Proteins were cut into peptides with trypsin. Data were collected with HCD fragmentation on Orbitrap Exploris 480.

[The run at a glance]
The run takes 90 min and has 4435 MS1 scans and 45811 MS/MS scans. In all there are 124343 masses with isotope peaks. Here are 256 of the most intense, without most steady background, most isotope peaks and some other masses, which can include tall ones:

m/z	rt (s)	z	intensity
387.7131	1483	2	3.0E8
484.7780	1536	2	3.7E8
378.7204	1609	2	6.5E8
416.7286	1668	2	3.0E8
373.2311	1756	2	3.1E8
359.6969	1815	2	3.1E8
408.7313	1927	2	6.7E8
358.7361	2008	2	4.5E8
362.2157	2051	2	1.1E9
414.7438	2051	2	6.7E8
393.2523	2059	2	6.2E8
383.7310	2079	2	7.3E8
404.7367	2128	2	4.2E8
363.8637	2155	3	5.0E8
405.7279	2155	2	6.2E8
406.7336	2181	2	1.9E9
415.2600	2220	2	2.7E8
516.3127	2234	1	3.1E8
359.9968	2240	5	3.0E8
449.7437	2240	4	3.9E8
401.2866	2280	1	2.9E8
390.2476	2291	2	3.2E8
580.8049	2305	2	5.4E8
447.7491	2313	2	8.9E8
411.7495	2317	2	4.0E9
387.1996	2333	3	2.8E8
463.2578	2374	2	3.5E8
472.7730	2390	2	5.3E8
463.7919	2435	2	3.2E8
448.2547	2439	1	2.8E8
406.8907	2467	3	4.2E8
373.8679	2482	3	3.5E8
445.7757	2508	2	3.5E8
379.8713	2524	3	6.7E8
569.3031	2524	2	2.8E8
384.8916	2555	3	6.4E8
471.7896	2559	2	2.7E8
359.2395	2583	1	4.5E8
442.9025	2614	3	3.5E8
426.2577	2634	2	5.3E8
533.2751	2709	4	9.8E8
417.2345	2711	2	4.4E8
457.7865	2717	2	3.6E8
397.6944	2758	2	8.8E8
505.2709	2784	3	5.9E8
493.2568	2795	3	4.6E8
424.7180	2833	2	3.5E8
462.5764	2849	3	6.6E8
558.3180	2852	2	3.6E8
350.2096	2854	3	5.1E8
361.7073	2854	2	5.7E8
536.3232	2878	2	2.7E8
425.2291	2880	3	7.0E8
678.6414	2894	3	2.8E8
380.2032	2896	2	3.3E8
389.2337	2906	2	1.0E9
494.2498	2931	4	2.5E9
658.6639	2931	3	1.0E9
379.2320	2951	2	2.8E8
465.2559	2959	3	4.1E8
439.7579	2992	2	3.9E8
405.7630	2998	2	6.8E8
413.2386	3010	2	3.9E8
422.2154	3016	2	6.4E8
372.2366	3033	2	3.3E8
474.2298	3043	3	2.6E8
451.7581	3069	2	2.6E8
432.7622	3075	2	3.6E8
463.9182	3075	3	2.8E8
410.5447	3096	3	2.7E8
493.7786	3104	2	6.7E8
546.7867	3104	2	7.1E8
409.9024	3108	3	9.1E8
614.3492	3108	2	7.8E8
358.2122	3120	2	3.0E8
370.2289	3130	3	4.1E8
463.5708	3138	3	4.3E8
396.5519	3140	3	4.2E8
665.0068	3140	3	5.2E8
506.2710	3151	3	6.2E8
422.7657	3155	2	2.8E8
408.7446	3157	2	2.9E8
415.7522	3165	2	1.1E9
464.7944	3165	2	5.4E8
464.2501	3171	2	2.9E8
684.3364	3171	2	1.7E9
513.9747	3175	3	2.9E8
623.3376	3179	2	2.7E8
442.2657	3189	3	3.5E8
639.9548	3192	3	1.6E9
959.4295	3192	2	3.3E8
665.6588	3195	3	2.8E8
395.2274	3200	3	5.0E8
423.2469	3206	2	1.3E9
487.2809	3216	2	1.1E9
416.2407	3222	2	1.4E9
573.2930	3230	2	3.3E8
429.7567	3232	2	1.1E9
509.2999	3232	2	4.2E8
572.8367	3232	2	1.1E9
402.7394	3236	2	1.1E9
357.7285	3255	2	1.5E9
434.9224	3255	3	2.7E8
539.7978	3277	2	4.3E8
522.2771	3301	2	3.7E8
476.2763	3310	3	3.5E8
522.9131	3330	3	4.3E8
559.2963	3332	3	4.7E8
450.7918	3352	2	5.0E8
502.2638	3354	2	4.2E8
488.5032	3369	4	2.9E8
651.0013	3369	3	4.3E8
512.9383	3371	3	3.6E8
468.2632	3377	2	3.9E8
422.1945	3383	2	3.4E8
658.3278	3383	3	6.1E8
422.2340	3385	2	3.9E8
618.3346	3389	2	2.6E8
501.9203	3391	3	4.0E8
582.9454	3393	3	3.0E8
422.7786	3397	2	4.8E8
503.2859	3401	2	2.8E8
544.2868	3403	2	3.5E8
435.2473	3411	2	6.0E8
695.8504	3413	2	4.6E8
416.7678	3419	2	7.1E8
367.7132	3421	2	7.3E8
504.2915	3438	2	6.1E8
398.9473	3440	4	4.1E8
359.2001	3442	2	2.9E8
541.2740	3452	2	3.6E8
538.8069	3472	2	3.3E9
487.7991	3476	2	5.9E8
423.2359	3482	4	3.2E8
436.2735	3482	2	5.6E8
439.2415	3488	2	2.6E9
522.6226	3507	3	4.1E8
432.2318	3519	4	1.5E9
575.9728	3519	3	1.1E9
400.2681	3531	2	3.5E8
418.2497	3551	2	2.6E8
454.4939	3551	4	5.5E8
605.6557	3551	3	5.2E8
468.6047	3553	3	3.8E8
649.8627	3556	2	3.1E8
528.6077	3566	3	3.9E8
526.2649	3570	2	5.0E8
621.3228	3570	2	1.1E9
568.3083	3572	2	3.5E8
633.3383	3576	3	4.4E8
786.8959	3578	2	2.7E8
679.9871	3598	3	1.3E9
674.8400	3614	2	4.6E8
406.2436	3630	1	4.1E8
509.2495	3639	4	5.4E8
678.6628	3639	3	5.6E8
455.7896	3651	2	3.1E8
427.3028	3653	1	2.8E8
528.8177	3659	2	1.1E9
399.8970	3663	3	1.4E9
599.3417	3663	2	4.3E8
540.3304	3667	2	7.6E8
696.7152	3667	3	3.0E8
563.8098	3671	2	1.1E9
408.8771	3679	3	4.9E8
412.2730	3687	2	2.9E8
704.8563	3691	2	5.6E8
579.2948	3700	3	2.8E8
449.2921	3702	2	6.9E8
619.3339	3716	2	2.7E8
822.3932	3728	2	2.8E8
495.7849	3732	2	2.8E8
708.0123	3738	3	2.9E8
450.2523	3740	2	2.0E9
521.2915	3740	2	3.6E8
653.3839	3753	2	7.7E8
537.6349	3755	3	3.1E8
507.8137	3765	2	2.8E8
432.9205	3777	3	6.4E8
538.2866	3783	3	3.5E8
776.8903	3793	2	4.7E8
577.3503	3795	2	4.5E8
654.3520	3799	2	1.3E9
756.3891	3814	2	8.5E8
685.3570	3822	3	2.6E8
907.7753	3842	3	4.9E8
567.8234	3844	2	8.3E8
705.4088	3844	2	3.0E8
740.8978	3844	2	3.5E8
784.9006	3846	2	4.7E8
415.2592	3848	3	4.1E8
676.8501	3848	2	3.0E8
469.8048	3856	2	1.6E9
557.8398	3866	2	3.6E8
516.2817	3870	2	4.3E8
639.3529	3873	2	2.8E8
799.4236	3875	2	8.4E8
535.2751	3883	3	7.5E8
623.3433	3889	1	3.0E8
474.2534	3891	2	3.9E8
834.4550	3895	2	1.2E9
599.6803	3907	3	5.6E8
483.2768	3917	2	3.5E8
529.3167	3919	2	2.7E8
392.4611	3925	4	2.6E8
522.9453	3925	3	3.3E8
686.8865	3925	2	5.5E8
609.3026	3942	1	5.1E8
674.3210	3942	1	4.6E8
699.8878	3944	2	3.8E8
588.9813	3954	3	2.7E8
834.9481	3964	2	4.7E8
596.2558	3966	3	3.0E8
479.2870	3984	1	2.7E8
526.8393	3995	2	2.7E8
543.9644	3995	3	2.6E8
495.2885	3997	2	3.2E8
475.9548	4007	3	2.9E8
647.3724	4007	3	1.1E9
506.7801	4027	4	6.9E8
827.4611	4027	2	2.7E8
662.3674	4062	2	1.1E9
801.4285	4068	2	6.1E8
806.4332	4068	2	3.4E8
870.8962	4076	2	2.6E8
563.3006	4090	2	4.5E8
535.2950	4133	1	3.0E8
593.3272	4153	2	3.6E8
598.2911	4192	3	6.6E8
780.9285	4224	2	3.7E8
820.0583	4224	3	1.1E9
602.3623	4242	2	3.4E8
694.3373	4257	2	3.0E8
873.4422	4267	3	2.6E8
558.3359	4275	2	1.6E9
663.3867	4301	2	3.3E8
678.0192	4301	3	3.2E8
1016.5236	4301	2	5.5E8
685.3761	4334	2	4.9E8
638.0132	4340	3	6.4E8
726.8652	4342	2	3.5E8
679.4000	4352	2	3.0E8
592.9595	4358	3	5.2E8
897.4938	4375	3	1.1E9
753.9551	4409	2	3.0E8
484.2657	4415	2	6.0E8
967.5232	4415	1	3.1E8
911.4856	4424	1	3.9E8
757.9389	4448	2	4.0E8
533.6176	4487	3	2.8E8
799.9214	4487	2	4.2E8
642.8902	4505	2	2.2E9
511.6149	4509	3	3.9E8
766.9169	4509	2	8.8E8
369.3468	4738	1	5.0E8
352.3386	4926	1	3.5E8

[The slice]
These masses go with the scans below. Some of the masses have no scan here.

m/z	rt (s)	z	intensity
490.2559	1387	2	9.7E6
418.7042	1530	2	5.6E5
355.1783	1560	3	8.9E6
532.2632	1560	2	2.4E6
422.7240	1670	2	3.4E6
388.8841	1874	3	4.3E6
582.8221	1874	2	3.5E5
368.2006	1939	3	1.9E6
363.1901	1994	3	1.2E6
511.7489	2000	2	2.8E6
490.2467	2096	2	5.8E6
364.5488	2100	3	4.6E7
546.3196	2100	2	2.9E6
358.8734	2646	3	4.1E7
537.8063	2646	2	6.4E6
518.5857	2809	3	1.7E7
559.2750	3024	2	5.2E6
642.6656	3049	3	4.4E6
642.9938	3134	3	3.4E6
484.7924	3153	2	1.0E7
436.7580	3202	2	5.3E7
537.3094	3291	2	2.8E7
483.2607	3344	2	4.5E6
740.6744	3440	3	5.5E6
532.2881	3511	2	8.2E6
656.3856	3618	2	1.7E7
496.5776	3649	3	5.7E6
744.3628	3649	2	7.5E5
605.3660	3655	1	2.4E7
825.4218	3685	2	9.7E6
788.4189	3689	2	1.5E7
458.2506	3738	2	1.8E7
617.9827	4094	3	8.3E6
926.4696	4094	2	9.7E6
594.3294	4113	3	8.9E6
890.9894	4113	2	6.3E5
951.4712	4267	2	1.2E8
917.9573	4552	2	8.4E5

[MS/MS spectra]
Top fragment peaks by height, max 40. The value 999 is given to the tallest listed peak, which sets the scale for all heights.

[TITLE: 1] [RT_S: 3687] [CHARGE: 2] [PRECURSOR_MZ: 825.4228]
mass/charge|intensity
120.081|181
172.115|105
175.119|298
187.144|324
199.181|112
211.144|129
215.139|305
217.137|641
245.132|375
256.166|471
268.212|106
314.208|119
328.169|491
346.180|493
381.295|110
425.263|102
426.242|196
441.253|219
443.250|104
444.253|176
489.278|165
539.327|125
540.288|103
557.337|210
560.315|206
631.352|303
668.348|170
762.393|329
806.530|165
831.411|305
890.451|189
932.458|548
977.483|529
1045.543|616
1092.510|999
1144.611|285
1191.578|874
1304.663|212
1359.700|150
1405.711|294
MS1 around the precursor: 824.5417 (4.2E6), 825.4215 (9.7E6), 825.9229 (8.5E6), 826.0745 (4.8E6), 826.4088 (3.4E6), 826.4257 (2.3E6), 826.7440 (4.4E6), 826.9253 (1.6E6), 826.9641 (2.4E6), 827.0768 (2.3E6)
Fragment matches: 1092.510 y10 | 1191.578 y11 | 217.137 a2 | 977.483 y9 | 346.180 b3 | 328.169 b3-H2O | 245.132 b2 | 762.393 y7 | 187.144 int(IT-CO) | 215.139 int(IT) | 631.352 y6 | 175.119 y1 | 1405.711 y13 | 441.253 b4-H2O | 1304.663 y12 | 560.315 y5 | 890.451 y8 | 489.278 y4 | 314.208 int(TIV)
Top hit: MITIVDSQMAASNLR, 0.99
Apparently also in the isolation window: AAIIFEGENGDSQVLTYQDLHR, 3+, precursor 826.08. Ions: 256.166 b3 | 425.263 y3 | 540.288 y4 | 668.348 y5 | 831.411 y6 | 932.458 y7 | 1045.543 y8 | 1144.611 y9 | 1359.700 y11

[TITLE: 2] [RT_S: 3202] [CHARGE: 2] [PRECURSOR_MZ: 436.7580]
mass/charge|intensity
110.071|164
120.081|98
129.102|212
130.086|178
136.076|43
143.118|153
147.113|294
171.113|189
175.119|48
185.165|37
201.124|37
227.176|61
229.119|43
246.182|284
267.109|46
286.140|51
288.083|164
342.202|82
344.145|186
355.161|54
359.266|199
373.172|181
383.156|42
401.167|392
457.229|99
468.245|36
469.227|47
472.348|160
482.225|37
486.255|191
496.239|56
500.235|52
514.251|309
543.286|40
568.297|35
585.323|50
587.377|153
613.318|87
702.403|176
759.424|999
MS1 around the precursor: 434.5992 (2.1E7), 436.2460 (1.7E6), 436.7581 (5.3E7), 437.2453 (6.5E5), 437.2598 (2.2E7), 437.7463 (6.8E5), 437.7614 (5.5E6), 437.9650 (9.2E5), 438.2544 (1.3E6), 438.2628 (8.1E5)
Fragment matches: 759.424 y7 | 401.167 b4 | 514.251 b5 | 147.113 y1 | 246.182 y2 | 129.102 y1-H2O | 359.266 y3 | 486.255 a5 | 171.113 b2 | 344.145 int(DDI) | 373.172 a4 | 130.086 y1-NH3 | 702.403 y6 | 288.083 int(GDD) | 472.348 y4 | 587.377 y5 | 143.118 a2 | 457.229 int(DDIL) | 342.202 int(DIL) | 227.176 int(IL) | 496.239 b5-H2O | 286.140 b3 | 229.119 int(DI) | 383.156 b4-H2O | 201.124 int(DI-CO)
Top hit: LGDDILVK, 0.99

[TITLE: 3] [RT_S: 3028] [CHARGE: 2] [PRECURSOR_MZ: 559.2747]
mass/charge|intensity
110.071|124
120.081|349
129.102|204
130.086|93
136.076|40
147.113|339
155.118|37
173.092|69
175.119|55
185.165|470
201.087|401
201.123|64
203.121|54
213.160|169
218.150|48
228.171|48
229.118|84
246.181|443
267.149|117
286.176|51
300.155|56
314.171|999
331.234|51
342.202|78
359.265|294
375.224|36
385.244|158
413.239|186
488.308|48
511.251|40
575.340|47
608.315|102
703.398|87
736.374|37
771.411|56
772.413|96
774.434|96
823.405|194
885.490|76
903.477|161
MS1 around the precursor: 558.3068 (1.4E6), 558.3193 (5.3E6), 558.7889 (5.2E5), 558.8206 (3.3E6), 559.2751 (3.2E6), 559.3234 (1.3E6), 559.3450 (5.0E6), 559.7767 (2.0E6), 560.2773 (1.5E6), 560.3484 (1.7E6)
Fragment matches: 120.081 immonium F | 823.405 y7 | 267.149 a2 | 608.315 y5 | 175.119 y1 | 136.076 immonium Y | 736.374 y6
Top hit: FFSQGVYNR, 0.80

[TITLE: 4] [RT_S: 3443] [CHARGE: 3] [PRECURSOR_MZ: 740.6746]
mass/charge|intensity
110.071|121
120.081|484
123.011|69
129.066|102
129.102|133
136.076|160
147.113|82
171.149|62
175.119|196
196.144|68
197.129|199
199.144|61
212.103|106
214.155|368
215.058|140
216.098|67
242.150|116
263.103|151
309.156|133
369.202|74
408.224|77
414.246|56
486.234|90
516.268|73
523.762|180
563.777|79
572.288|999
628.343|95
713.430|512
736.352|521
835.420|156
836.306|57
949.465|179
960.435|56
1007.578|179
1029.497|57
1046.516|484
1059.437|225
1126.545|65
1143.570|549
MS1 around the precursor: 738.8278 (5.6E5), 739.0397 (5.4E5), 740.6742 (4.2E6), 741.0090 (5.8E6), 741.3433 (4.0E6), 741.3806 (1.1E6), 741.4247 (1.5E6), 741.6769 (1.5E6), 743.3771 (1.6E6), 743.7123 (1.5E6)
Fragment matches: 572.288 y10^2 | 1143.570 y10 | 736.352 y6 | 120.081 immonium F | 1046.516 y9 | 214.155 a2 | 1059.437 b9-H2O | 175.119 y1 | 523.762 y9^2 | 949.465 y8 | 136.076 immonium Y | 835.420 y7 | 263.103 int(FD) | 309.156 int(PPN) | 110.071 immonium H | 242.150 b2 | 212.103 int(PN) | 486.234 b4-H2O | 563.777 y10-NH3^2 | 408.224 int(PPNV) | 369.202 y3 | 516.268 y4 | 216.098 int(SQ) | 1126.545 y10-NH3 | 1029.497 y9-NH3
Top hit: QIFDSQENDPPNVYGFGHR, 0.99

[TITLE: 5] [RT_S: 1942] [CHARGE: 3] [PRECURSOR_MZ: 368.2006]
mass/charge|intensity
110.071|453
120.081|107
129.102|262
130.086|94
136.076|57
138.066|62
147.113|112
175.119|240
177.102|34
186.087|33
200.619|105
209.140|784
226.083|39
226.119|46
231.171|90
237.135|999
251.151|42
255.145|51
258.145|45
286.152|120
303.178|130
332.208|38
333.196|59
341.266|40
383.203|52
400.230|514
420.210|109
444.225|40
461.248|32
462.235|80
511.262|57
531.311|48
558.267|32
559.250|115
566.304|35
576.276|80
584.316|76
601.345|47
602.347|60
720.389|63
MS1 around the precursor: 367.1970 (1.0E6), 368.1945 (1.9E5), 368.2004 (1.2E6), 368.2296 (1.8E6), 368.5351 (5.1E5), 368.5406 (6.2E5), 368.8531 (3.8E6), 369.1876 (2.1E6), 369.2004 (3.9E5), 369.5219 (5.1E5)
Fragment matches: 129.102 y1-H2O | 286.152 b2 | 147.113 y1 | 420.210 y4 | 130.086 y1-NH3 | 584.316 b5 | 333.196 b6-H2O^2 | 255.145 b4-H2O^2 | 258.145 y2-H2O | 566.304 b5-H2O
Top hit: ERIQGVSGEK, 0.80

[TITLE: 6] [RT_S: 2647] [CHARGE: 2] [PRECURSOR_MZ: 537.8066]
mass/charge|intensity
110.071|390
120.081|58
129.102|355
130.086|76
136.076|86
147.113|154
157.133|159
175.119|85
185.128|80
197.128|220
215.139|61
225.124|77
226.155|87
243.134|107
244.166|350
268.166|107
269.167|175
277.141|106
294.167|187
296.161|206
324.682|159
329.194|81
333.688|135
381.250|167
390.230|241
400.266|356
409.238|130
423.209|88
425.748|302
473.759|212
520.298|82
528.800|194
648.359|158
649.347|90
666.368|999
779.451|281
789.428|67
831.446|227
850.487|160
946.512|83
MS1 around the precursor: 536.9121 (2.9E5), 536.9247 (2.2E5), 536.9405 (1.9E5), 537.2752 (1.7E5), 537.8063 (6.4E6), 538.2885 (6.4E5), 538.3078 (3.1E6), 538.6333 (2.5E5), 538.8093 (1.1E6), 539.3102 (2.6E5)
Fragment matches: 666.368 y5 | 110.071 immonium H | 400.266 y3 | 129.102 y1-H2O | 244.166 y2 | 425.748 y7^2 | 779.451 y6 | 390.230 y6^2 | 831.446 b7 | 197.128 a2 | 296.161 b3 | 528.800 parent-H2O^2 | 294.167 int(HR) | 269.167 y4^2 | 850.487 y7 | 157.133 int(LA-CO) | 324.682 y5-H2O^2 | 648.359 y5-H2O | 147.113 y1 | 333.688 y5^2 | 268.166 a3 | 243.134 int(LE) | 649.347 y5-NH3 | 423.209 int(EHR) | 226.155 y2-H2O | 520.298 y4-NH3 | 185.128 int(LA) | 225.124 b2 | 130.086 y1-NH3 | 215.139 int(LE-CO)
Top hit: [Gln->pyro-Glu]-QLALEHRPK, 0.99

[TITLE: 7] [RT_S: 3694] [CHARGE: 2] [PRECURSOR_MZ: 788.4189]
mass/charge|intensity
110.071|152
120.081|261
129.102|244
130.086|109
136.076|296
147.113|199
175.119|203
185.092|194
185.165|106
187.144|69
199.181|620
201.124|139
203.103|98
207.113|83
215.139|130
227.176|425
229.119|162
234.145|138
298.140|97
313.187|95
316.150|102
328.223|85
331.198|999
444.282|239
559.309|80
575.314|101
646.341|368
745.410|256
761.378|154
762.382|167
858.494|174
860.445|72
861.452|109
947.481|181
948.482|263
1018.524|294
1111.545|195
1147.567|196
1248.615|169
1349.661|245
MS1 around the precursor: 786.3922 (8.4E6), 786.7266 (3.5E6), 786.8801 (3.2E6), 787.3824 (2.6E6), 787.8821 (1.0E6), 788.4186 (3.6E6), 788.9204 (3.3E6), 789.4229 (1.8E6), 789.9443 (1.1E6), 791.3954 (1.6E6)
Fragment matches: 331.198 y3 | 199.181 a2 | 227.176 b2 | 646.341 y6 | 1018.524 y9 | 745.410 y7 | 1349.661 y12 | 129.102 y1-H2O | 444.282 y4 | 147.113 y1 | 1147.567 y10 | 185.092 int(PS) | 858.494 y8 | 1248.615 y11 | 229.119 int(DI) | 201.124 int(DI-CO) | 234.145 y2 | 215.139 int(LT) | 130.086 y1-NH3 | 316.150 int(SDI) | 203.103 int(TT) | 298.140 int(SDI-H2O) | 313.187 y3-H2O | 328.223 b3 | 559.309 y5 | 187.144 int(LT-CO)
Top hit: LLTTEC[Carbamidomethyl]LVSDIPSK, 0.99

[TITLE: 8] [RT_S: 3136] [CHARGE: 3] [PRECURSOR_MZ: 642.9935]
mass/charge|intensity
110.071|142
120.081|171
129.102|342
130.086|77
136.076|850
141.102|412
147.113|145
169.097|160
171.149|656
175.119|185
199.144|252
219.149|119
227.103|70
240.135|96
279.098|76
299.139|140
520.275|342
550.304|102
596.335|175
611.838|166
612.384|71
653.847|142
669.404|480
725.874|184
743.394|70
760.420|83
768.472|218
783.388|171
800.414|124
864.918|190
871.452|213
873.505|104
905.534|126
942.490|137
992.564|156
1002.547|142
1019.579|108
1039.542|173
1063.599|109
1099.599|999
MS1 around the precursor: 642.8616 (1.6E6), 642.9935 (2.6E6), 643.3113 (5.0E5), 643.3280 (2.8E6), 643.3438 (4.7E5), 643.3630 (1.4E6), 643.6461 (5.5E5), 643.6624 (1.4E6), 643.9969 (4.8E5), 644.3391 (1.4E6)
Fragment matches: 136.076 immonium Y | 171.149 a2 | 669.404 y6 | 199.144 b2 | 768.472 y7 | 864.918 y17^2 | 175.119 y1 | 725.874 y15^2 | 596.335 y12^2 | 783.388 y16^2 | 992.564 y9 | 653.847 y13^2 | 110.071 immonium H | 905.534 y8 | 1063.599 y10 | 279.098 int(YD) | 612.384 y5
Top hit: VVYDGSN[Deamidated]GAASHVGPQVLR, 0.98

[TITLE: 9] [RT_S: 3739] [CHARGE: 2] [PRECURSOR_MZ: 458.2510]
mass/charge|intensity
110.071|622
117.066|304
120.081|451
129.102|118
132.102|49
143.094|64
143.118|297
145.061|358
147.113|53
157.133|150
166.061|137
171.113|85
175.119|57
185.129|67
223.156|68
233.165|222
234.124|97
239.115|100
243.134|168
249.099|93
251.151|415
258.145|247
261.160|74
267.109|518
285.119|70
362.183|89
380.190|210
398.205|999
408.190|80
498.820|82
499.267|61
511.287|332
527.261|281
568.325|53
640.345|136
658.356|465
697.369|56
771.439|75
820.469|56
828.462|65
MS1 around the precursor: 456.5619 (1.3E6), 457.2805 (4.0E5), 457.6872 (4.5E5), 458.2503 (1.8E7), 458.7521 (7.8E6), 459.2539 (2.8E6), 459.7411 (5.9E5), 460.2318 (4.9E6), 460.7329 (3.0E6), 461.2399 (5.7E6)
Fragment matches: 398.205 y3 | 110.071 immonium H | 267.109 int(HE) | 658.356 y5 | 120.081 immonium F | 251.151 int(IH) | 145.061 b2 | 511.287 y4 | 117.066 a2 | 143.118 int(GL-CO) | 527.261 int(FIHE) | 258.145 b3 | 233.165 int(LF-CO) | 380.190 y3-H2O | 243.134 y2-H2O | 640.345 y5-H2O | 239.115 int(HE-CO) | 249.099 int(HE-H2O) | 171.113 int(GL) | 771.439 y6 | 261.160 int(LF) | 223.156 int(IH-CO) | 828.462 y7 | 132.102 y1
Top hit: SGLFIHEL, 0.99

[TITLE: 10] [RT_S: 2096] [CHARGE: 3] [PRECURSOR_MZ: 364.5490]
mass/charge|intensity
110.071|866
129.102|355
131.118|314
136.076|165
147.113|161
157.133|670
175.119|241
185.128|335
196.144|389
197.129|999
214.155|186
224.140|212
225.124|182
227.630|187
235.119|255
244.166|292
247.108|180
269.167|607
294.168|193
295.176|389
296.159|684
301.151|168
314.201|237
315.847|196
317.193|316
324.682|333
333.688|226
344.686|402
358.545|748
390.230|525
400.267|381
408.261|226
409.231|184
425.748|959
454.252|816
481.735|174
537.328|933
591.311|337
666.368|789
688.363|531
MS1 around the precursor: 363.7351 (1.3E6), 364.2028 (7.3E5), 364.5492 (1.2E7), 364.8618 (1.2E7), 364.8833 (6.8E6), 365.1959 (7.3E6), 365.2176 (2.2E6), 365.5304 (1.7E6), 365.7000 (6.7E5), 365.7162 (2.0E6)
Compared with scan 6, this peptide measures about 17.03 Da heavier. Recurring here: that scan's y1, y2, y3, y4^2, y5, y5^2, y6^2 and y7^2.
Fragment matches: 425.748 y7^2 | 537.328 y4 | 110.071 immonium H | 666.368 y5 | 358.545 parent-H2O^3 | 296.159 b3-NH3 | 157.133 int(LA-CO) | 269.167 y4^2 | 390.230 y6^2 | 295.176 b3-H2O | 400.267 y3 | 129.102 y1-H2O | 185.128 int(LA) | 324.682 y5-H2O^2 | 244.166 y2 | 333.688 y5^2 | 408.261 b4-H2O | 224.140 b2-H2O | 294.168 int(HR) | 214.155 a2 | 225.124 b2-NH3 | 147.113 y1
Top hit: QLALEHRPK, 0.99

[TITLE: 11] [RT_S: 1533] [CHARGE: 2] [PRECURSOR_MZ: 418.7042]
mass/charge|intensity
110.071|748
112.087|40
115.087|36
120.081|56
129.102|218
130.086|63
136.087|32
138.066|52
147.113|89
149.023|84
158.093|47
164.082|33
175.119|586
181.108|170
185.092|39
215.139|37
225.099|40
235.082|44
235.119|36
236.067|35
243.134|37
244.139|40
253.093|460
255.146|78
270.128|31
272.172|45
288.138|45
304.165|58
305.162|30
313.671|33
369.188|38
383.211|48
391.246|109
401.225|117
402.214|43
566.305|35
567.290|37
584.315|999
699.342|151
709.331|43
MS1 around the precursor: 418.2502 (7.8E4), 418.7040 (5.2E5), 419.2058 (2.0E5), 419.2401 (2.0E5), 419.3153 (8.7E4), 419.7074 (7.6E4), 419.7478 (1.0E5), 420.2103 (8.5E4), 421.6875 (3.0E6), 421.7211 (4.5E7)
Fragment matches: 584.315 y5 | 110.071 immonium H | 175.119 y1 | 253.093 b2 | 699.342 y6 | 255.146 y2-NH3 | 158.093 y1-NH3 | 272.172 y2 | 235.082 b2-H2O | 225.099 a2 | 112.087 immonium R-NH3 | 369.188 y3-NH3 | 567.290 y5-NH3 | 566.305 y5-H2O
Top hit: HDPTNPR, 0.99

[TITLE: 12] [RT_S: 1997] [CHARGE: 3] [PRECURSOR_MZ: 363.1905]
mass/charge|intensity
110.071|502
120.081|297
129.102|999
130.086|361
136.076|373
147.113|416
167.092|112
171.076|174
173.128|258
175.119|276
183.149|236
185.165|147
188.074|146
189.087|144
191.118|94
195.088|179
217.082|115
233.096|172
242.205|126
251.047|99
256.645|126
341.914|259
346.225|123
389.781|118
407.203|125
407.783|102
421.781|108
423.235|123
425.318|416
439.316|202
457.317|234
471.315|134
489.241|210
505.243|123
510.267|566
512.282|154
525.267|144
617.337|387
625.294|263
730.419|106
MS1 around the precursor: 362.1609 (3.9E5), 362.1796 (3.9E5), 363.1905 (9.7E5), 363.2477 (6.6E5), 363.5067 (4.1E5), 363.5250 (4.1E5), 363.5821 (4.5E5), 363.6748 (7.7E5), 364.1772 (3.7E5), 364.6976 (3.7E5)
Fragment matches: 617.337 y5 | 175.119 y1 | 489.241 y4 | 233.096 a2 | 730.419 y6
Top hit: MEPIKGEQR, 0.90

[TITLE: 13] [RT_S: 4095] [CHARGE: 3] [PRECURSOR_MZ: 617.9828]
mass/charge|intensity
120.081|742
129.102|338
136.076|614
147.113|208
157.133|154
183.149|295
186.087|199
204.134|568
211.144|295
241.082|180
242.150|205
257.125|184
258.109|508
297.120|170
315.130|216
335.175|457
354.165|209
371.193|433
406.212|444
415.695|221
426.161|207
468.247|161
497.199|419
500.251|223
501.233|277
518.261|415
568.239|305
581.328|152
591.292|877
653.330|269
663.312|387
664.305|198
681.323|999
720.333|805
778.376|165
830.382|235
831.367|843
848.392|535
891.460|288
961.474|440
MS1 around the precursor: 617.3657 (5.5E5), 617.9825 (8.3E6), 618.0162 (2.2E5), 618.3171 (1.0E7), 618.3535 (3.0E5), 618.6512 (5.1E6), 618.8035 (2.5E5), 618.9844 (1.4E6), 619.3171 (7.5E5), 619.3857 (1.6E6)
Fragment matches: 681.323 b5 | 591.292 y6 | 831.367 y8-NH3 | 720.333 y7 | 120.081 immonium F | 136.076 immonium Y | 204.134 y2 | 848.392 y8 | 258.109 b2 | 335.175 y3 | 406.212 y4 | 961.474 y9 | 371.193 b3 | 518.261 b4 | 663.312 b5-H2O | 129.102 y1-H2O | 211.144 int(PL) | 183.149 int(PL-CO) | 891.460 b7 | 501.233 b4-NH3 | 653.330 a5 | 830.382 y8-H2O | 500.251 b4-H2O | 415.695 y8-H2O^2 | 315.130 int(QEG) | 354.165 b3-NH3 | 147.113 y1 | 242.150 int(IQ) | 186.087 int(GQ) | 257.125 int(GQA) | 241.082 b2-NH3 | 297.120 int(QEG-H2O) | 778.376 b6 | 581.328 int(PLIQE)
Top hit: QEIFYPLIQEGQAMGK, 0.99

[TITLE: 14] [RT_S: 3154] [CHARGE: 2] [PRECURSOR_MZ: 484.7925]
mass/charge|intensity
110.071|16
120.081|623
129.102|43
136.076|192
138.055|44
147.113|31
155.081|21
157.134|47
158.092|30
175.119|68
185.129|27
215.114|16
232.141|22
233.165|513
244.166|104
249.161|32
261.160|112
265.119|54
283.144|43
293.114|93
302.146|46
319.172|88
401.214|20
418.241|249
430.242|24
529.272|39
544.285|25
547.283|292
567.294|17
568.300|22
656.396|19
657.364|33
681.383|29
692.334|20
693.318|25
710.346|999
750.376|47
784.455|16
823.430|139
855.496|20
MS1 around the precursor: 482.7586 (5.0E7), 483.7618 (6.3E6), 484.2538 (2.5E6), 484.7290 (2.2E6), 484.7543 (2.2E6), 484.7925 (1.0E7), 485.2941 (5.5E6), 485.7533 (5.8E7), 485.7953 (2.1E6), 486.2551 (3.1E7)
Fragment matches: 244.166 y2 | 157.134 a2 | 129.102 y1-H2O | 147.113 y1 | 185.129 b2 | 855.496 y8 | 656.396 y6 | 784.455 y7
Top hit: LAQELGIPK, 0.90

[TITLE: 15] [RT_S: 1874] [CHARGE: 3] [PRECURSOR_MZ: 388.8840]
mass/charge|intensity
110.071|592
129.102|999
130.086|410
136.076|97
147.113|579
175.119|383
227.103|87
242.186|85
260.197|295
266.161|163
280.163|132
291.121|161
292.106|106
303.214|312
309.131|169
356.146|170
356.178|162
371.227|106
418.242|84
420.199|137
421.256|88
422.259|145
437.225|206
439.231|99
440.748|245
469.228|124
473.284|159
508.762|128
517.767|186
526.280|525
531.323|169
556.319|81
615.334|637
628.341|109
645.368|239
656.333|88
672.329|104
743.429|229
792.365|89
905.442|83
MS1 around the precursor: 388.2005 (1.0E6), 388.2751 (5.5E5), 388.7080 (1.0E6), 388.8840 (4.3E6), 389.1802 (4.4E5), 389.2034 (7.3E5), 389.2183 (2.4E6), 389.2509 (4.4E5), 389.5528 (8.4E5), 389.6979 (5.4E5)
Fragment matches: 129.102 y1-H2O | 615.334 y5 | 110.071 immonium H | 147.113 y1 | 526.280 y9^2 | 130.086 y1-NH3 | 260.197 y2 | 440.748 y7^2 | 743.429 y6 | 437.225 int(GNHK) | 517.767 y9-NH3^2 | 356.146 int(PEE) | 309.131 int(GNH) | 266.161 int(HK) | 469.228 int(PEEL) | 371.227 y3-H2O | 227.103 int(PE) | 242.186 y2-H2O | 905.442 b8
Top hit: IGNHKPEELK, 0.99

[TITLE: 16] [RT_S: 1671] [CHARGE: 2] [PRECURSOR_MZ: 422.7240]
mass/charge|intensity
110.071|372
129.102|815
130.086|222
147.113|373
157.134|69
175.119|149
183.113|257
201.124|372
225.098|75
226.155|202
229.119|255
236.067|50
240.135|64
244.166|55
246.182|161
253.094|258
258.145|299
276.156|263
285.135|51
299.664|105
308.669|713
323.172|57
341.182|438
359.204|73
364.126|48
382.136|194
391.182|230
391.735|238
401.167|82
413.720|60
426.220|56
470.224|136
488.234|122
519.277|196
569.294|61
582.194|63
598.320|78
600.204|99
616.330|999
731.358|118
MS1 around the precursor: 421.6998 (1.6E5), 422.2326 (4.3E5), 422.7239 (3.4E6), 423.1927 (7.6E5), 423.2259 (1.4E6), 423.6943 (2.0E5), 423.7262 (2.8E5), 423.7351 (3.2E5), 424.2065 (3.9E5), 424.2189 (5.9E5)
Fragment matches: 616.330 y5 | 129.102 y1-H2O | 308.669 y5^2 | 341.182 int(DPK) | 147.113 y1 | 201.124 a2 | 258.145 y2-H2O | 276.156 y2 | 229.119 b2 | 391.182 y3 | 130.086 y1-NH3 | 226.155 int(PK) | 519.277 y4 | 470.224 int(PKDE) | 731.358 y6 | 299.664 y5-H2O^2 | 598.320 y5-H2O | 569.294 b5 | 413.720 parent-H2O^2
Top hit: LDPKDEK, 0.99

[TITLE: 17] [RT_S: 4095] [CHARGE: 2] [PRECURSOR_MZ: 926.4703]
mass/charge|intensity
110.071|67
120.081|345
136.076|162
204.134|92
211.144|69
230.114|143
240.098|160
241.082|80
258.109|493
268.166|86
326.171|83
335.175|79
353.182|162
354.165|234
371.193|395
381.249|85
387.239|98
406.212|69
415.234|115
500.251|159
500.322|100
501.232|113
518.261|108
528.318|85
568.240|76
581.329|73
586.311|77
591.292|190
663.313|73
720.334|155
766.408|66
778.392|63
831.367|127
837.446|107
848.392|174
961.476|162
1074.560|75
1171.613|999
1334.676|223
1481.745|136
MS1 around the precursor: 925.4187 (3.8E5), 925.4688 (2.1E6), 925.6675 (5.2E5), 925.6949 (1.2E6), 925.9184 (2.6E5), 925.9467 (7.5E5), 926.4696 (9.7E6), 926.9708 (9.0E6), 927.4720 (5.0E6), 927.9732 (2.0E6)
Same neutral mass as scan 13, at another charge and at about the same time. The peaks in common include that scan's b4, y2, y3, y4, y6, y7, y8 and y9.
Fragment matches: 1171.613 y11 | 258.109 b2 | 371.193 b3 | 120.081 immonium F | 354.165 b3-NH3 | 1334.676 y12 | 591.292 y6 | 848.392 y8 | 353.182 b3-H2O | 136.076 immonium Y | 961.476 y9 | 240.098 b2-H2O | 500.251 b4-H2O | 720.334 y7 | 230.114 a2 | 1481.745 y13 | 831.367 y8-NH3 | 501.232 b4-NH3 | 518.261 b4 | 204.134 y2 | 241.082 b2-NH3 | 335.175 y3 | 586.311 y11^2 | 1074.560 y10 | 663.313 b5-H2O | 581.329 int(PLIQE) | 211.144 int(PL) | 406.212 y4
Top hit: QEIFYPLIQEGQAMGK, 0.99

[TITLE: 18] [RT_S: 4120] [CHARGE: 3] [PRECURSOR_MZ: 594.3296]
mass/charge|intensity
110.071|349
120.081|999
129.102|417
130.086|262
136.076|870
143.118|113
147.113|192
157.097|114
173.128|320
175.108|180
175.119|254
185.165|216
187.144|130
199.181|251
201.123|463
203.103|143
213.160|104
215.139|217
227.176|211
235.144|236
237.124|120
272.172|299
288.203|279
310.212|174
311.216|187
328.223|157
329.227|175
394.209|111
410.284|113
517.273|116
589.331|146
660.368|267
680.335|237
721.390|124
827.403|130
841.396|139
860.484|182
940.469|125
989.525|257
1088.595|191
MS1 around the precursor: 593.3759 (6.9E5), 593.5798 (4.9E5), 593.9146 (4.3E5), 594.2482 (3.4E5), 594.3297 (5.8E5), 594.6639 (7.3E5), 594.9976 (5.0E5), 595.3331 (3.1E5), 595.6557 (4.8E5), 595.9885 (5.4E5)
Fragment matches: 136.076 immonium Y | 129.102 y1-H2O | 660.368 y7 | 130.086 y1-NH3 | 989.525 y10 | 147.113 y1 | 1088.595 y11 | 860.484 y9 | 175.108 a2 | 589.331 y6 | 203.103 b2
Top hit: TTITYLVESIAAGEGKK, 0.90

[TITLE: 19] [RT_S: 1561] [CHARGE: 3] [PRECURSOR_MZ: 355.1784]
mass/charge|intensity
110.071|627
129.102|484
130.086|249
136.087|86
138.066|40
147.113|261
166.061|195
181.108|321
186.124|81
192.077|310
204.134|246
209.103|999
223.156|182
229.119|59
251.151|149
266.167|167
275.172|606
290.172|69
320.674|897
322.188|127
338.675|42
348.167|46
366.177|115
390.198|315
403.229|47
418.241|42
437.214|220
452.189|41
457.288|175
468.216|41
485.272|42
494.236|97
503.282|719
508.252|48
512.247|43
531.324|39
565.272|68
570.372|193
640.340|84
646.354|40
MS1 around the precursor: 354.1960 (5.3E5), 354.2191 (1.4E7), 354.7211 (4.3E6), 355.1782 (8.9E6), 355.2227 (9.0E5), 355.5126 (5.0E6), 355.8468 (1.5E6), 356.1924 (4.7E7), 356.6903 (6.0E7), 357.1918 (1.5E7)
Fragment matches: 129.102 y1-H2O | 147.113 y1 | 130.086 y1-NH3 | 266.167 y4^2 | 418.241 y3 | 468.216 y7^2 | 646.354 y5 | 531.324 y4
Top hit: KC[Carbamidomethyl]EDIRDK, 0.90

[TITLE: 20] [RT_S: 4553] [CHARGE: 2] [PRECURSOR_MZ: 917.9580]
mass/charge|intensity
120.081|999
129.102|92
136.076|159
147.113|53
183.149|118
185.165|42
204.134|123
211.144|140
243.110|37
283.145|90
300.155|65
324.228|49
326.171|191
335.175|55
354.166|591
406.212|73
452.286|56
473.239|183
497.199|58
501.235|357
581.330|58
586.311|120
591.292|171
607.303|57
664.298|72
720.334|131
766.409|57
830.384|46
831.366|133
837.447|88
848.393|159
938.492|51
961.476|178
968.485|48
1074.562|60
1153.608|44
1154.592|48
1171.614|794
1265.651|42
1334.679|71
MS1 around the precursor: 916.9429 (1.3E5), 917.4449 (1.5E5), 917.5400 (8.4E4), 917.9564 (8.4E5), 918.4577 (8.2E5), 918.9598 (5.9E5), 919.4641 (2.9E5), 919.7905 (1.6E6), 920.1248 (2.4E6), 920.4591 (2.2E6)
Compared with scan 17, the neutral mass is about 17.02 Da lighter. Recurring here: that scan's y6, y7, y8, y9, y10, y11, y11^2 and y12. Moved by the same mass: scan 17's b3 to 354.166, b4 to 501.235.
Fragment matches: 120.081 immonium F | 1171.614 y11 | 354.166 b3 | 501.235 b4 | 326.171 a3 | 473.239 a4 | 961.476 y9 | 591.292 y6 | 136.076 immonium Y | 848.393 y8 | 211.144 int(PL) | 831.366 y8-NH3 | 720.334 y7 | 204.134 y2 | 586.311 y11^2 | 183.149 int(PL-CO) | 129.102 y1-H2O | 406.212 y4 | 664.298 b5 | 1334.679 y12 | 1074.562 y10 | 581.330 int(PLIQE) | 452.286 int(PLIQ) | 335.175 y3 | 147.113 y1 | 324.228 int(PLI) | 1154.592 y11-NH3 | 830.384 y8-H2O | 1153.608 y11-H2O
Top hit: [Gln->pyro-Glu]-QEIFYPLIQEGQAMGK, 0.99

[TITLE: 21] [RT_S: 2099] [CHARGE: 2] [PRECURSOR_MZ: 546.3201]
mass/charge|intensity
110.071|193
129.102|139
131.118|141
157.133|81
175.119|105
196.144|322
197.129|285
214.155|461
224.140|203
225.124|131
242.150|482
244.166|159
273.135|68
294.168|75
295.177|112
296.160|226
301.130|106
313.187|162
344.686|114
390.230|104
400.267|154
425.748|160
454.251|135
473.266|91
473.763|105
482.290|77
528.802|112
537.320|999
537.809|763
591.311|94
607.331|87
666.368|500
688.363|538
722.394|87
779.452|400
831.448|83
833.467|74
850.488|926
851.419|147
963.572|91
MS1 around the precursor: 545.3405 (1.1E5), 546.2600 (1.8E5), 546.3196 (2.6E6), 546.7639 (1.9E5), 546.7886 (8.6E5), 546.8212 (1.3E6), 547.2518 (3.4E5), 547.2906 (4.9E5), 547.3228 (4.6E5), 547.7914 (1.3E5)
The same neutral mass as scan 10, in a different charge state and at about the same time. The peaks in common include that scan's y2, y3, y4, y5, y6^2 and y7^2.
Fragment matches: 537.320 y4 | 850.488 y7 | 537.809 parent-NH3^2 | 666.368 y5 | 242.150 b2 | 214.155 a2 | 779.452 y6 | 296.160 b3-NH3 | 224.140 b2-H2O | 110.071 immonium H | 313.187 b3 | 425.748 y7^2 | 244.166 y2 | 400.267 y3 | 129.102 y1-H2O | 225.124 b2-NH3 | 295.177 b3-H2O | 390.230 y6^2 | 473.266 b8^2 | 963.572 y8 | 831.448 b7-NH3 | 482.290 y8^2 | 294.168 int(HR) | 833.467 y7-NH3
Top hit: QLALEHRPK, 0.99

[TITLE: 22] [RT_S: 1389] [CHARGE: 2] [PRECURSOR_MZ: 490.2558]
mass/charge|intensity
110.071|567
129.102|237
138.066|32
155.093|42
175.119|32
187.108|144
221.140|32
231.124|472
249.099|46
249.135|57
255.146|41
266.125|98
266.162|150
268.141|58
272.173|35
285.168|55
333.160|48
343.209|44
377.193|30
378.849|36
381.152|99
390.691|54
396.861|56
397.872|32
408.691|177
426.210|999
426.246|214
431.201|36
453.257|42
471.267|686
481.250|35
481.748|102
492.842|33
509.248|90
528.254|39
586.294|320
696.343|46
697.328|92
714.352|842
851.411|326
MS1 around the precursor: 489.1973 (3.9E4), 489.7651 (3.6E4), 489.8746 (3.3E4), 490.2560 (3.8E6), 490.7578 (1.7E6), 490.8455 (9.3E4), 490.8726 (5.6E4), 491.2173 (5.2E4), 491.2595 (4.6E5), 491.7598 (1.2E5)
Fragment matches: 426.210 y7^2 | 714.352 y6 | 471.267 y4 | 110.071 immonium H | 851.411 y7 | 586.294 y5 | 266.162 b2 | 187.108 y2 | 481.748 parent-NH3^2 | 381.152 int(HQD) | 266.125 int(HQ) | 697.328 y6-NH3 | 509.248 b4 | 249.135 b2-NH3 | 285.168 int(QR) | 696.343 y6-H2O | 343.209 y3 | 453.257 y4-H2O | 528.254 int(QDQR) | 481.250 parent-H2O^2 | 377.193 b3-NH3
Top hit: KHQDQRPA, 0.99

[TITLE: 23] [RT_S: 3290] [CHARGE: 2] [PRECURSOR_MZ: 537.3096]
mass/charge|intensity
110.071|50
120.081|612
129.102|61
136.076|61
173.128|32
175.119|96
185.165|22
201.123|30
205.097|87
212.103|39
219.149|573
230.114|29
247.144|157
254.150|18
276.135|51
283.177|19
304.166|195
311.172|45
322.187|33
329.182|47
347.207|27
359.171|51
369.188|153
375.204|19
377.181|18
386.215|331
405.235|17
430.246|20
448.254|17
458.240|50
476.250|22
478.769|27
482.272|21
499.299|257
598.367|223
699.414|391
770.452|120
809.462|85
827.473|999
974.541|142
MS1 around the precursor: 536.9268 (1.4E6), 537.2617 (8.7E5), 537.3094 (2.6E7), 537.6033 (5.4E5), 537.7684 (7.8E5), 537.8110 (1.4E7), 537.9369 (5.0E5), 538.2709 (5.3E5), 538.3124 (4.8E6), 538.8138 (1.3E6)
Fragment matches: 827.473 y8 | 120.081 immonium F | 219.149 a2 | 699.414 y6 | 386.215 y3 | 499.299 y4 | 598.367 y5 | 304.166 b3 | 247.144 b2 | 369.188 y3-NH3 | 974.541 y9 | 770.452 y7 | 175.119 y1 | 205.097 int(FG) | 809.462 y8-H2O | 276.135 int(FGA) | 458.240 b5-H2O | 329.182 int(GATV) | 212.103 int(PN) | 173.128 int(TV-CO) | 201.123 int(TV) | 230.114 int(GAT) | 347.207 a4 | 478.769 y9-H2O^2 | 476.250 b5 | 482.272 y4-NH3 | 375.204 b4 | 377.181 int(FGAT) | 405.235 y8-H2O^2 | 448.254 a5
Top hit: VFGATVIPNR, 0.99

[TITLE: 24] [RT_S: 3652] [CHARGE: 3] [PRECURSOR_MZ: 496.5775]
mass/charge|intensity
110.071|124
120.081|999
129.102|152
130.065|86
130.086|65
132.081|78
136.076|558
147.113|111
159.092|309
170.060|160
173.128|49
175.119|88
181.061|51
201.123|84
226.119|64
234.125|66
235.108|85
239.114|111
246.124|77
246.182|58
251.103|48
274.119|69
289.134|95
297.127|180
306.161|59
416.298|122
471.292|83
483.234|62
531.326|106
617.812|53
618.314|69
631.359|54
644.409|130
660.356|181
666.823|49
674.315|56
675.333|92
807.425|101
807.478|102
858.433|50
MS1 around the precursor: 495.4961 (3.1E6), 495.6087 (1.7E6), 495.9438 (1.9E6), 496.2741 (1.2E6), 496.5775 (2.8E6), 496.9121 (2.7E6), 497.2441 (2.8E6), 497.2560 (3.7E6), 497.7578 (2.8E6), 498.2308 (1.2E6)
Fragment matches: 136.076 immonium Y | 159.092 immonium W | 129.102 y1-H2O | 644.409 y5 | 416.298 y3 | 147.113 y1 | 531.326 y4 | 807.478 y6 | 130.086 y1-NH3
Top hit: EDYSWYLDLRK, 0.99

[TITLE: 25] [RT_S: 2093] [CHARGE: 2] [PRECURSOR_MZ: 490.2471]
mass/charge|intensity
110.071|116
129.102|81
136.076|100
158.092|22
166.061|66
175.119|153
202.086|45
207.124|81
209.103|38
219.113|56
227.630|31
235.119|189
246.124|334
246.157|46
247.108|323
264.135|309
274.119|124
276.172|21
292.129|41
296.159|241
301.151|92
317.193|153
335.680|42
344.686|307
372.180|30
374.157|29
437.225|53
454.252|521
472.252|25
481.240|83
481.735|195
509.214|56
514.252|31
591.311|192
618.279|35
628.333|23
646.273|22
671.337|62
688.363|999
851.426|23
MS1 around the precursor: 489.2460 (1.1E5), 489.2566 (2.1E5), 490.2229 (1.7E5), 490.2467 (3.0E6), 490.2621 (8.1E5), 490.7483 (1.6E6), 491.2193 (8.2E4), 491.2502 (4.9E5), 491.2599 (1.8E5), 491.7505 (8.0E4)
Fragment matches: 688.363 y6 | 454.252 y4 | 264.135 a2 | 344.686 y6^2 | 296.159 y5^2 | 481.735 parent-NH3^2 | 591.311 y5 | 235.119 int(PH) | 317.193 y3 | 175.119 y1 | 274.119 b2-H2O | 110.071 immonium H | 136.076 immonium Y | 481.240 parent-H2O^2 | 207.124 int(PH-CO) | 671.337 y6-NH3 | 509.214 b4-NH3 | 437.225 y4-NH3 | 246.157 y2 | 292.129 b2 | 209.103 int(HA) | 514.252 int(PHHAA) | 227.630 y4^2 | 372.180 int(PHH) | 851.426 y7 | 646.273 b5-NH3 | 158.092 y1-NH3
Top hit: QYPHHAAR, 0.99

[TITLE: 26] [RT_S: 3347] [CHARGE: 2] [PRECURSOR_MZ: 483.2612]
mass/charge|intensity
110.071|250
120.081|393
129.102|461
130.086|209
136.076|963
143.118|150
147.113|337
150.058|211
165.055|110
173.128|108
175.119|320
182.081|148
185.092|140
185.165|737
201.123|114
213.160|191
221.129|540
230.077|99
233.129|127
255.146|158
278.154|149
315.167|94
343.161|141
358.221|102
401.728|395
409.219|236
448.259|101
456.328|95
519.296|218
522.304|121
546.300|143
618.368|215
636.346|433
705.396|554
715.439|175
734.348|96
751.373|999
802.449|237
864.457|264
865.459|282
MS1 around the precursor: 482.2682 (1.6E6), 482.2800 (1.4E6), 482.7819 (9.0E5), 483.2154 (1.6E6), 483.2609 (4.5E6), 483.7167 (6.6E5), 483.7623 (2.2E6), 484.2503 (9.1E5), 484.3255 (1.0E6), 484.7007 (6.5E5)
Fragment matches: 136.076 immonium Y | 705.396 y7 | 129.102 y1-H2O | 401.728 y8^2 | 147.113 y1 | 802.449 y8 | 519.296 y5 | 618.368 y6 | 130.086 y1-NH3 | 278.154 y2 | 233.129 a2 | 448.259 y4 | 315.167 int(SVAG)
Top hit: YPSVAGIMK, 0.99

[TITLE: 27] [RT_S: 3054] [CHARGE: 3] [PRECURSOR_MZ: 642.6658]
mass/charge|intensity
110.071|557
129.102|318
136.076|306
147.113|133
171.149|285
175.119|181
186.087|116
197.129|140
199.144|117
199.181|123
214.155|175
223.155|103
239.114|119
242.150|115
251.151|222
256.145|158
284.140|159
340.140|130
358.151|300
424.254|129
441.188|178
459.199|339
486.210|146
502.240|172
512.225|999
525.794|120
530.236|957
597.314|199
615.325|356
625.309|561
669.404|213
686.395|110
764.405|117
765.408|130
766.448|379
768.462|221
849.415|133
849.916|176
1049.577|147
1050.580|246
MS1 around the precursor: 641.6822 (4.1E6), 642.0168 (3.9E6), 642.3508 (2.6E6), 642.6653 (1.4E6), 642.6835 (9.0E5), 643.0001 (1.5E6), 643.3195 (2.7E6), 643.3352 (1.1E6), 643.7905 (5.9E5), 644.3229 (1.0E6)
Against scan 8, this peptide measures about 0.98 Da lighter. Shared peaks include that scan's b2, y1, y6 and y7.
Fragment matches: 110.071 immonium H | 136.076 immonium Y | 171.149 a2 | 768.462 y7 | 669.404 y6 | 175.119 y1 | 199.144 b2
Top hit: VVYDGSNGAASHVGPQVLR, 0.60

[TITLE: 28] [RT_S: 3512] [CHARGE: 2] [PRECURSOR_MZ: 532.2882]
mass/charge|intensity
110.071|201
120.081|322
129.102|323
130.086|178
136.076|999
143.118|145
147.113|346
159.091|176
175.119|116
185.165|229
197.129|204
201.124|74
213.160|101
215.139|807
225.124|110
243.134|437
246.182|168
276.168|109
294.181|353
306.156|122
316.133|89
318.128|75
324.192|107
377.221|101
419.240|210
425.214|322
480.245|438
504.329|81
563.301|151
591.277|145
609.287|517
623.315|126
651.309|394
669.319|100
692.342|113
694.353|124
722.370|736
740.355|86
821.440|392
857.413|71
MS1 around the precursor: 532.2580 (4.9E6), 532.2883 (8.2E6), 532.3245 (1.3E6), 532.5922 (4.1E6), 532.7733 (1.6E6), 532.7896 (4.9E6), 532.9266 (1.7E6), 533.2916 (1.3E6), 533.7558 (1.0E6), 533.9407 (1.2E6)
Fragment matches: 215.139 a2 | 722.370 y6 | 609.287 y5 | 480.245 y4 | 243.134 b2 | 821.440 y7 | 294.181 y2 | 147.113 y1 | 129.102 y1-H2O | 120.081 immonium F | 185.165 int(LV-CO) | 130.086 y1-NH3 | 591.277 y5-H2O | 225.124 b2-H2O | 276.168 y2-H2O | 324.192 b3-H2O | 213.160 int(LV)
Top hit: ELVLEGEFK, 0.98

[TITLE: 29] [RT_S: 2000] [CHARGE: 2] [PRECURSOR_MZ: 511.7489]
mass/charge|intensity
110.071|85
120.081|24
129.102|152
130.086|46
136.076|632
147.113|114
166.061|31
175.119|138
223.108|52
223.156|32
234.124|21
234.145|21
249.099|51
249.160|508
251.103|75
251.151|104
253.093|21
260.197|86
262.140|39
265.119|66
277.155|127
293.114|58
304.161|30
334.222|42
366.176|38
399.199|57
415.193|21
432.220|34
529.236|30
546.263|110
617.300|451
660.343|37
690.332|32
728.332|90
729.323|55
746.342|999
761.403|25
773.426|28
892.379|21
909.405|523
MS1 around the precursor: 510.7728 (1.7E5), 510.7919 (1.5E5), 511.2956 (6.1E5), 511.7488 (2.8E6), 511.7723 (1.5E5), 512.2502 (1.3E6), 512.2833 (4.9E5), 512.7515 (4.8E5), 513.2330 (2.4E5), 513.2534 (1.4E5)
Fragment matches: 746.342 y6 | 136.076 immonium Y | 909.405 y7 | 249.160 a2 | 617.300 y5 | 175.119 y1 | 277.155 b2 | 546.263 y4 | 728.332 y6-H2O | 265.119 y4-NH3^2 | 293.114 int(YE) | 729.323 y6-NH3 | 432.220 y3 | 529.236 y4-NH3 | 304.161 y2 | 415.193 y3-NH3 | 892.379 y7-NH3
Top hit: IYEANQER, 0.99

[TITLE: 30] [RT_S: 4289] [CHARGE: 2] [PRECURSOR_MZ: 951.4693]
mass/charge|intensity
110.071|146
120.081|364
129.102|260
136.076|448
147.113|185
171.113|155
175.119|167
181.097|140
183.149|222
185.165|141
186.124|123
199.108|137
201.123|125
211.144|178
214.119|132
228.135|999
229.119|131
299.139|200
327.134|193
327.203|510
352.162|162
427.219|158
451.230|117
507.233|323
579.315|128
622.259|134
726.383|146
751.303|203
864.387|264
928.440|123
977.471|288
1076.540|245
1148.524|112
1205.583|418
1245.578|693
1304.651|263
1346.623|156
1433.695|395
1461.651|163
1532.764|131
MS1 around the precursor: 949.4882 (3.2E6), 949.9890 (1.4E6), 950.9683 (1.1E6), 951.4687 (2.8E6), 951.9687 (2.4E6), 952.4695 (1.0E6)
Fragment matches: 1205.583 y11 | 1433.695 y13 | 507.233 y5 | 977.471 y9 | 864.387 y8 | 1304.651 y12 | 1076.540 y10 | 751.303 y7 | 175.119 y1 | 352.162 b4-H2O | 427.219 int(PTVE) | 622.259 y6 | 1532.764 y14 | 451.230 b5-H2O
Top hit: GNPTVEVEVLLEDGSMGR, 0.99
Apparently also in the isolation window: INVLDTPGYSDFFGEVK, 2+, precursor 950.97. Ions: 147.113 y1 | 228.135 b2 | 327.203 b3 | 579.315 y5 | 726.383 y6 | 928.440 y8 | 1148.524 y10 | 1245.578 y11 | 1346.623 y12 | 1461.651 y13

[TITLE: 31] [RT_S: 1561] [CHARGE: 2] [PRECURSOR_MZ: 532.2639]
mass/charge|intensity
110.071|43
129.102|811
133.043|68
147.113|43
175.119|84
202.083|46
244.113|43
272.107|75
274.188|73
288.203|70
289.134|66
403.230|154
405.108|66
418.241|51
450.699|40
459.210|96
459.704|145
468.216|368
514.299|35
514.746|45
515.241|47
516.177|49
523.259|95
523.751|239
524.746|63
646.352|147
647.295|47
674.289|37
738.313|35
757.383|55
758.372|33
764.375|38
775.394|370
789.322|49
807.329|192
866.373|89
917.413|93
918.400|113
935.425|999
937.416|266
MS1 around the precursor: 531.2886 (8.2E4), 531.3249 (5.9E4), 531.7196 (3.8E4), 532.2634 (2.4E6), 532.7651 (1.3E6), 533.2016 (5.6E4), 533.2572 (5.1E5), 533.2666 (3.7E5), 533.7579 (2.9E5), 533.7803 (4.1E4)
Same neutral mass as scan 19, at another charge and at about the same time. Shared peaks include that scan's y1, y3, y5 and y7^2.
Fragment matches: 935.425 y7 | 129.102 y1-H2O | 775.394 y6 | 468.216 y7^2 | 523.751 parent-NH3^2 | 646.352 y5 | 459.704 y7-NH3^2 | 918.400 y7-NH3 | 459.210 b7^2 | 523.259 parent-H2O^2 | 917.413 b7 | 272.107 b2-NH3 | 133.043 immonium C(cam) | 405.108 int(C[Carbamidomethyl]ED) | 289.134 b2 | 757.383 y6-H2O | 418.241 y3 | 516.177 b4-NH3 | 147.113 y1 | 450.699 b7-NH3^2 | 514.299 y4-NH3 | 758.372 y6-NH3
Top hit: KC[Carbamidomethyl]EDIRDK, 0.99

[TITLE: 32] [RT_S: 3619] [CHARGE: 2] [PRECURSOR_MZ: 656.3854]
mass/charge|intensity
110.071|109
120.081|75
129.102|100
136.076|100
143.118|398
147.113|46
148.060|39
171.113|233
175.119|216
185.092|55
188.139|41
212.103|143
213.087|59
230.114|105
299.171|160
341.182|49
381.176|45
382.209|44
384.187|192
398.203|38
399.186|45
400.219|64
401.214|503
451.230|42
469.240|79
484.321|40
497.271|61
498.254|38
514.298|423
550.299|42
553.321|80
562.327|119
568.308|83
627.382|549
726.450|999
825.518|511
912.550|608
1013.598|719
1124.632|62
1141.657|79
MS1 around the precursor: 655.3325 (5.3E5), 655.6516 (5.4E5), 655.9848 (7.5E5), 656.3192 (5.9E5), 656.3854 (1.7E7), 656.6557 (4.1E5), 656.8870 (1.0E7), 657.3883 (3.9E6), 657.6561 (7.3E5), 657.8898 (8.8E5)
Fragment matches: 726.450 y6 | 1013.598 y9 | 912.550 y8 | 627.382 y5 | 825.518 y7 | 401.214 y3 | 514.298 y4 | 143.118 a2 | 171.113 b2 | 175.119 y1 | 384.187 y3-NH3 | 299.171 b3 | 212.103 int(QT-H2O) | 562.327 y10-H2O^2 | 230.114 int(QT) | 568.308 b6-H2O | 469.240 b5-H2O | 1141.657 y10 | 400.219 b4 | 1124.632 y10-NH3 | 497.271 y4-NH3 | 382.209 b4-H2O
Top hit: GLQTSVVILPER, 0.99

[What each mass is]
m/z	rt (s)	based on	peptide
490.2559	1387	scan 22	KHQDQRPA
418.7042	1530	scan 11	HDPTNPR
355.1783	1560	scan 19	KC[Carbamidomethyl]EDIRDK
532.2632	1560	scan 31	KC[Carbamidomethyl]EDIRDK
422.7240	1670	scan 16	LDPKDEK
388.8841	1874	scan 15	IGNHKPEELK
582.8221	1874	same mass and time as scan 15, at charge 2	IGNHKPEELK
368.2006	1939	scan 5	ERIQGVSGEK (uncertain)
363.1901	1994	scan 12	MEPIKGEQR
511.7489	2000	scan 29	IYEANQER
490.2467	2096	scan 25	QYPHHAAR
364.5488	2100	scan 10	QLALEHRPK
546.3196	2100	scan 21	QLALEHRPK
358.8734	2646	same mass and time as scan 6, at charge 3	[Gln->pyro-Glu]-QLALEHRPK
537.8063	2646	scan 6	[Gln->pyro-Glu]-QLALEHRPK
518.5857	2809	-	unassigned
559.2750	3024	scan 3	FFSQGVYNR (uncertain)
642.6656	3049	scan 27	VVYDGSNGAASHVGPQVLR (uncertain)
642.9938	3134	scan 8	VVYDGSN[Deamidated]GAASHVGPQVLR
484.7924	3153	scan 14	LAQELGIPK
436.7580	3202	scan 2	LGDDILVK
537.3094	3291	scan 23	VFGATVIPNR
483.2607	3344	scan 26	YPSVAGIMK
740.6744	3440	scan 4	QIFDSQENDPPNVYGFGHR
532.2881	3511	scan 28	ELVLEGEFK
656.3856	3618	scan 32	GLQTSVVILPER
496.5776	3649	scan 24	EDYSWYLDLRK
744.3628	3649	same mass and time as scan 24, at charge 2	EDYSWYLDLRK
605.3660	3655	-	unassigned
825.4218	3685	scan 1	MITIVDSQMAASNLR
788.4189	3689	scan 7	LLTTEC[Carbamidomethyl]LVSDIPSK
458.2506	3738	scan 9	SGLFIHEL
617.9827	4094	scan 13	QEIFYPLIQEGQAMGK
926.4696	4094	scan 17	QEIFYPLIQEGQAMGK
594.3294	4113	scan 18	TTITYLVESIAAGEGKK
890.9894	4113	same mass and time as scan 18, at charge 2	TTITYLVESIAAGEGKK
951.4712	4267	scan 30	GNPTVEVEVLLEDGSMGR
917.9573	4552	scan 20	[Gln->pyro-Glu]-QEIFYPLIQEGQAMGK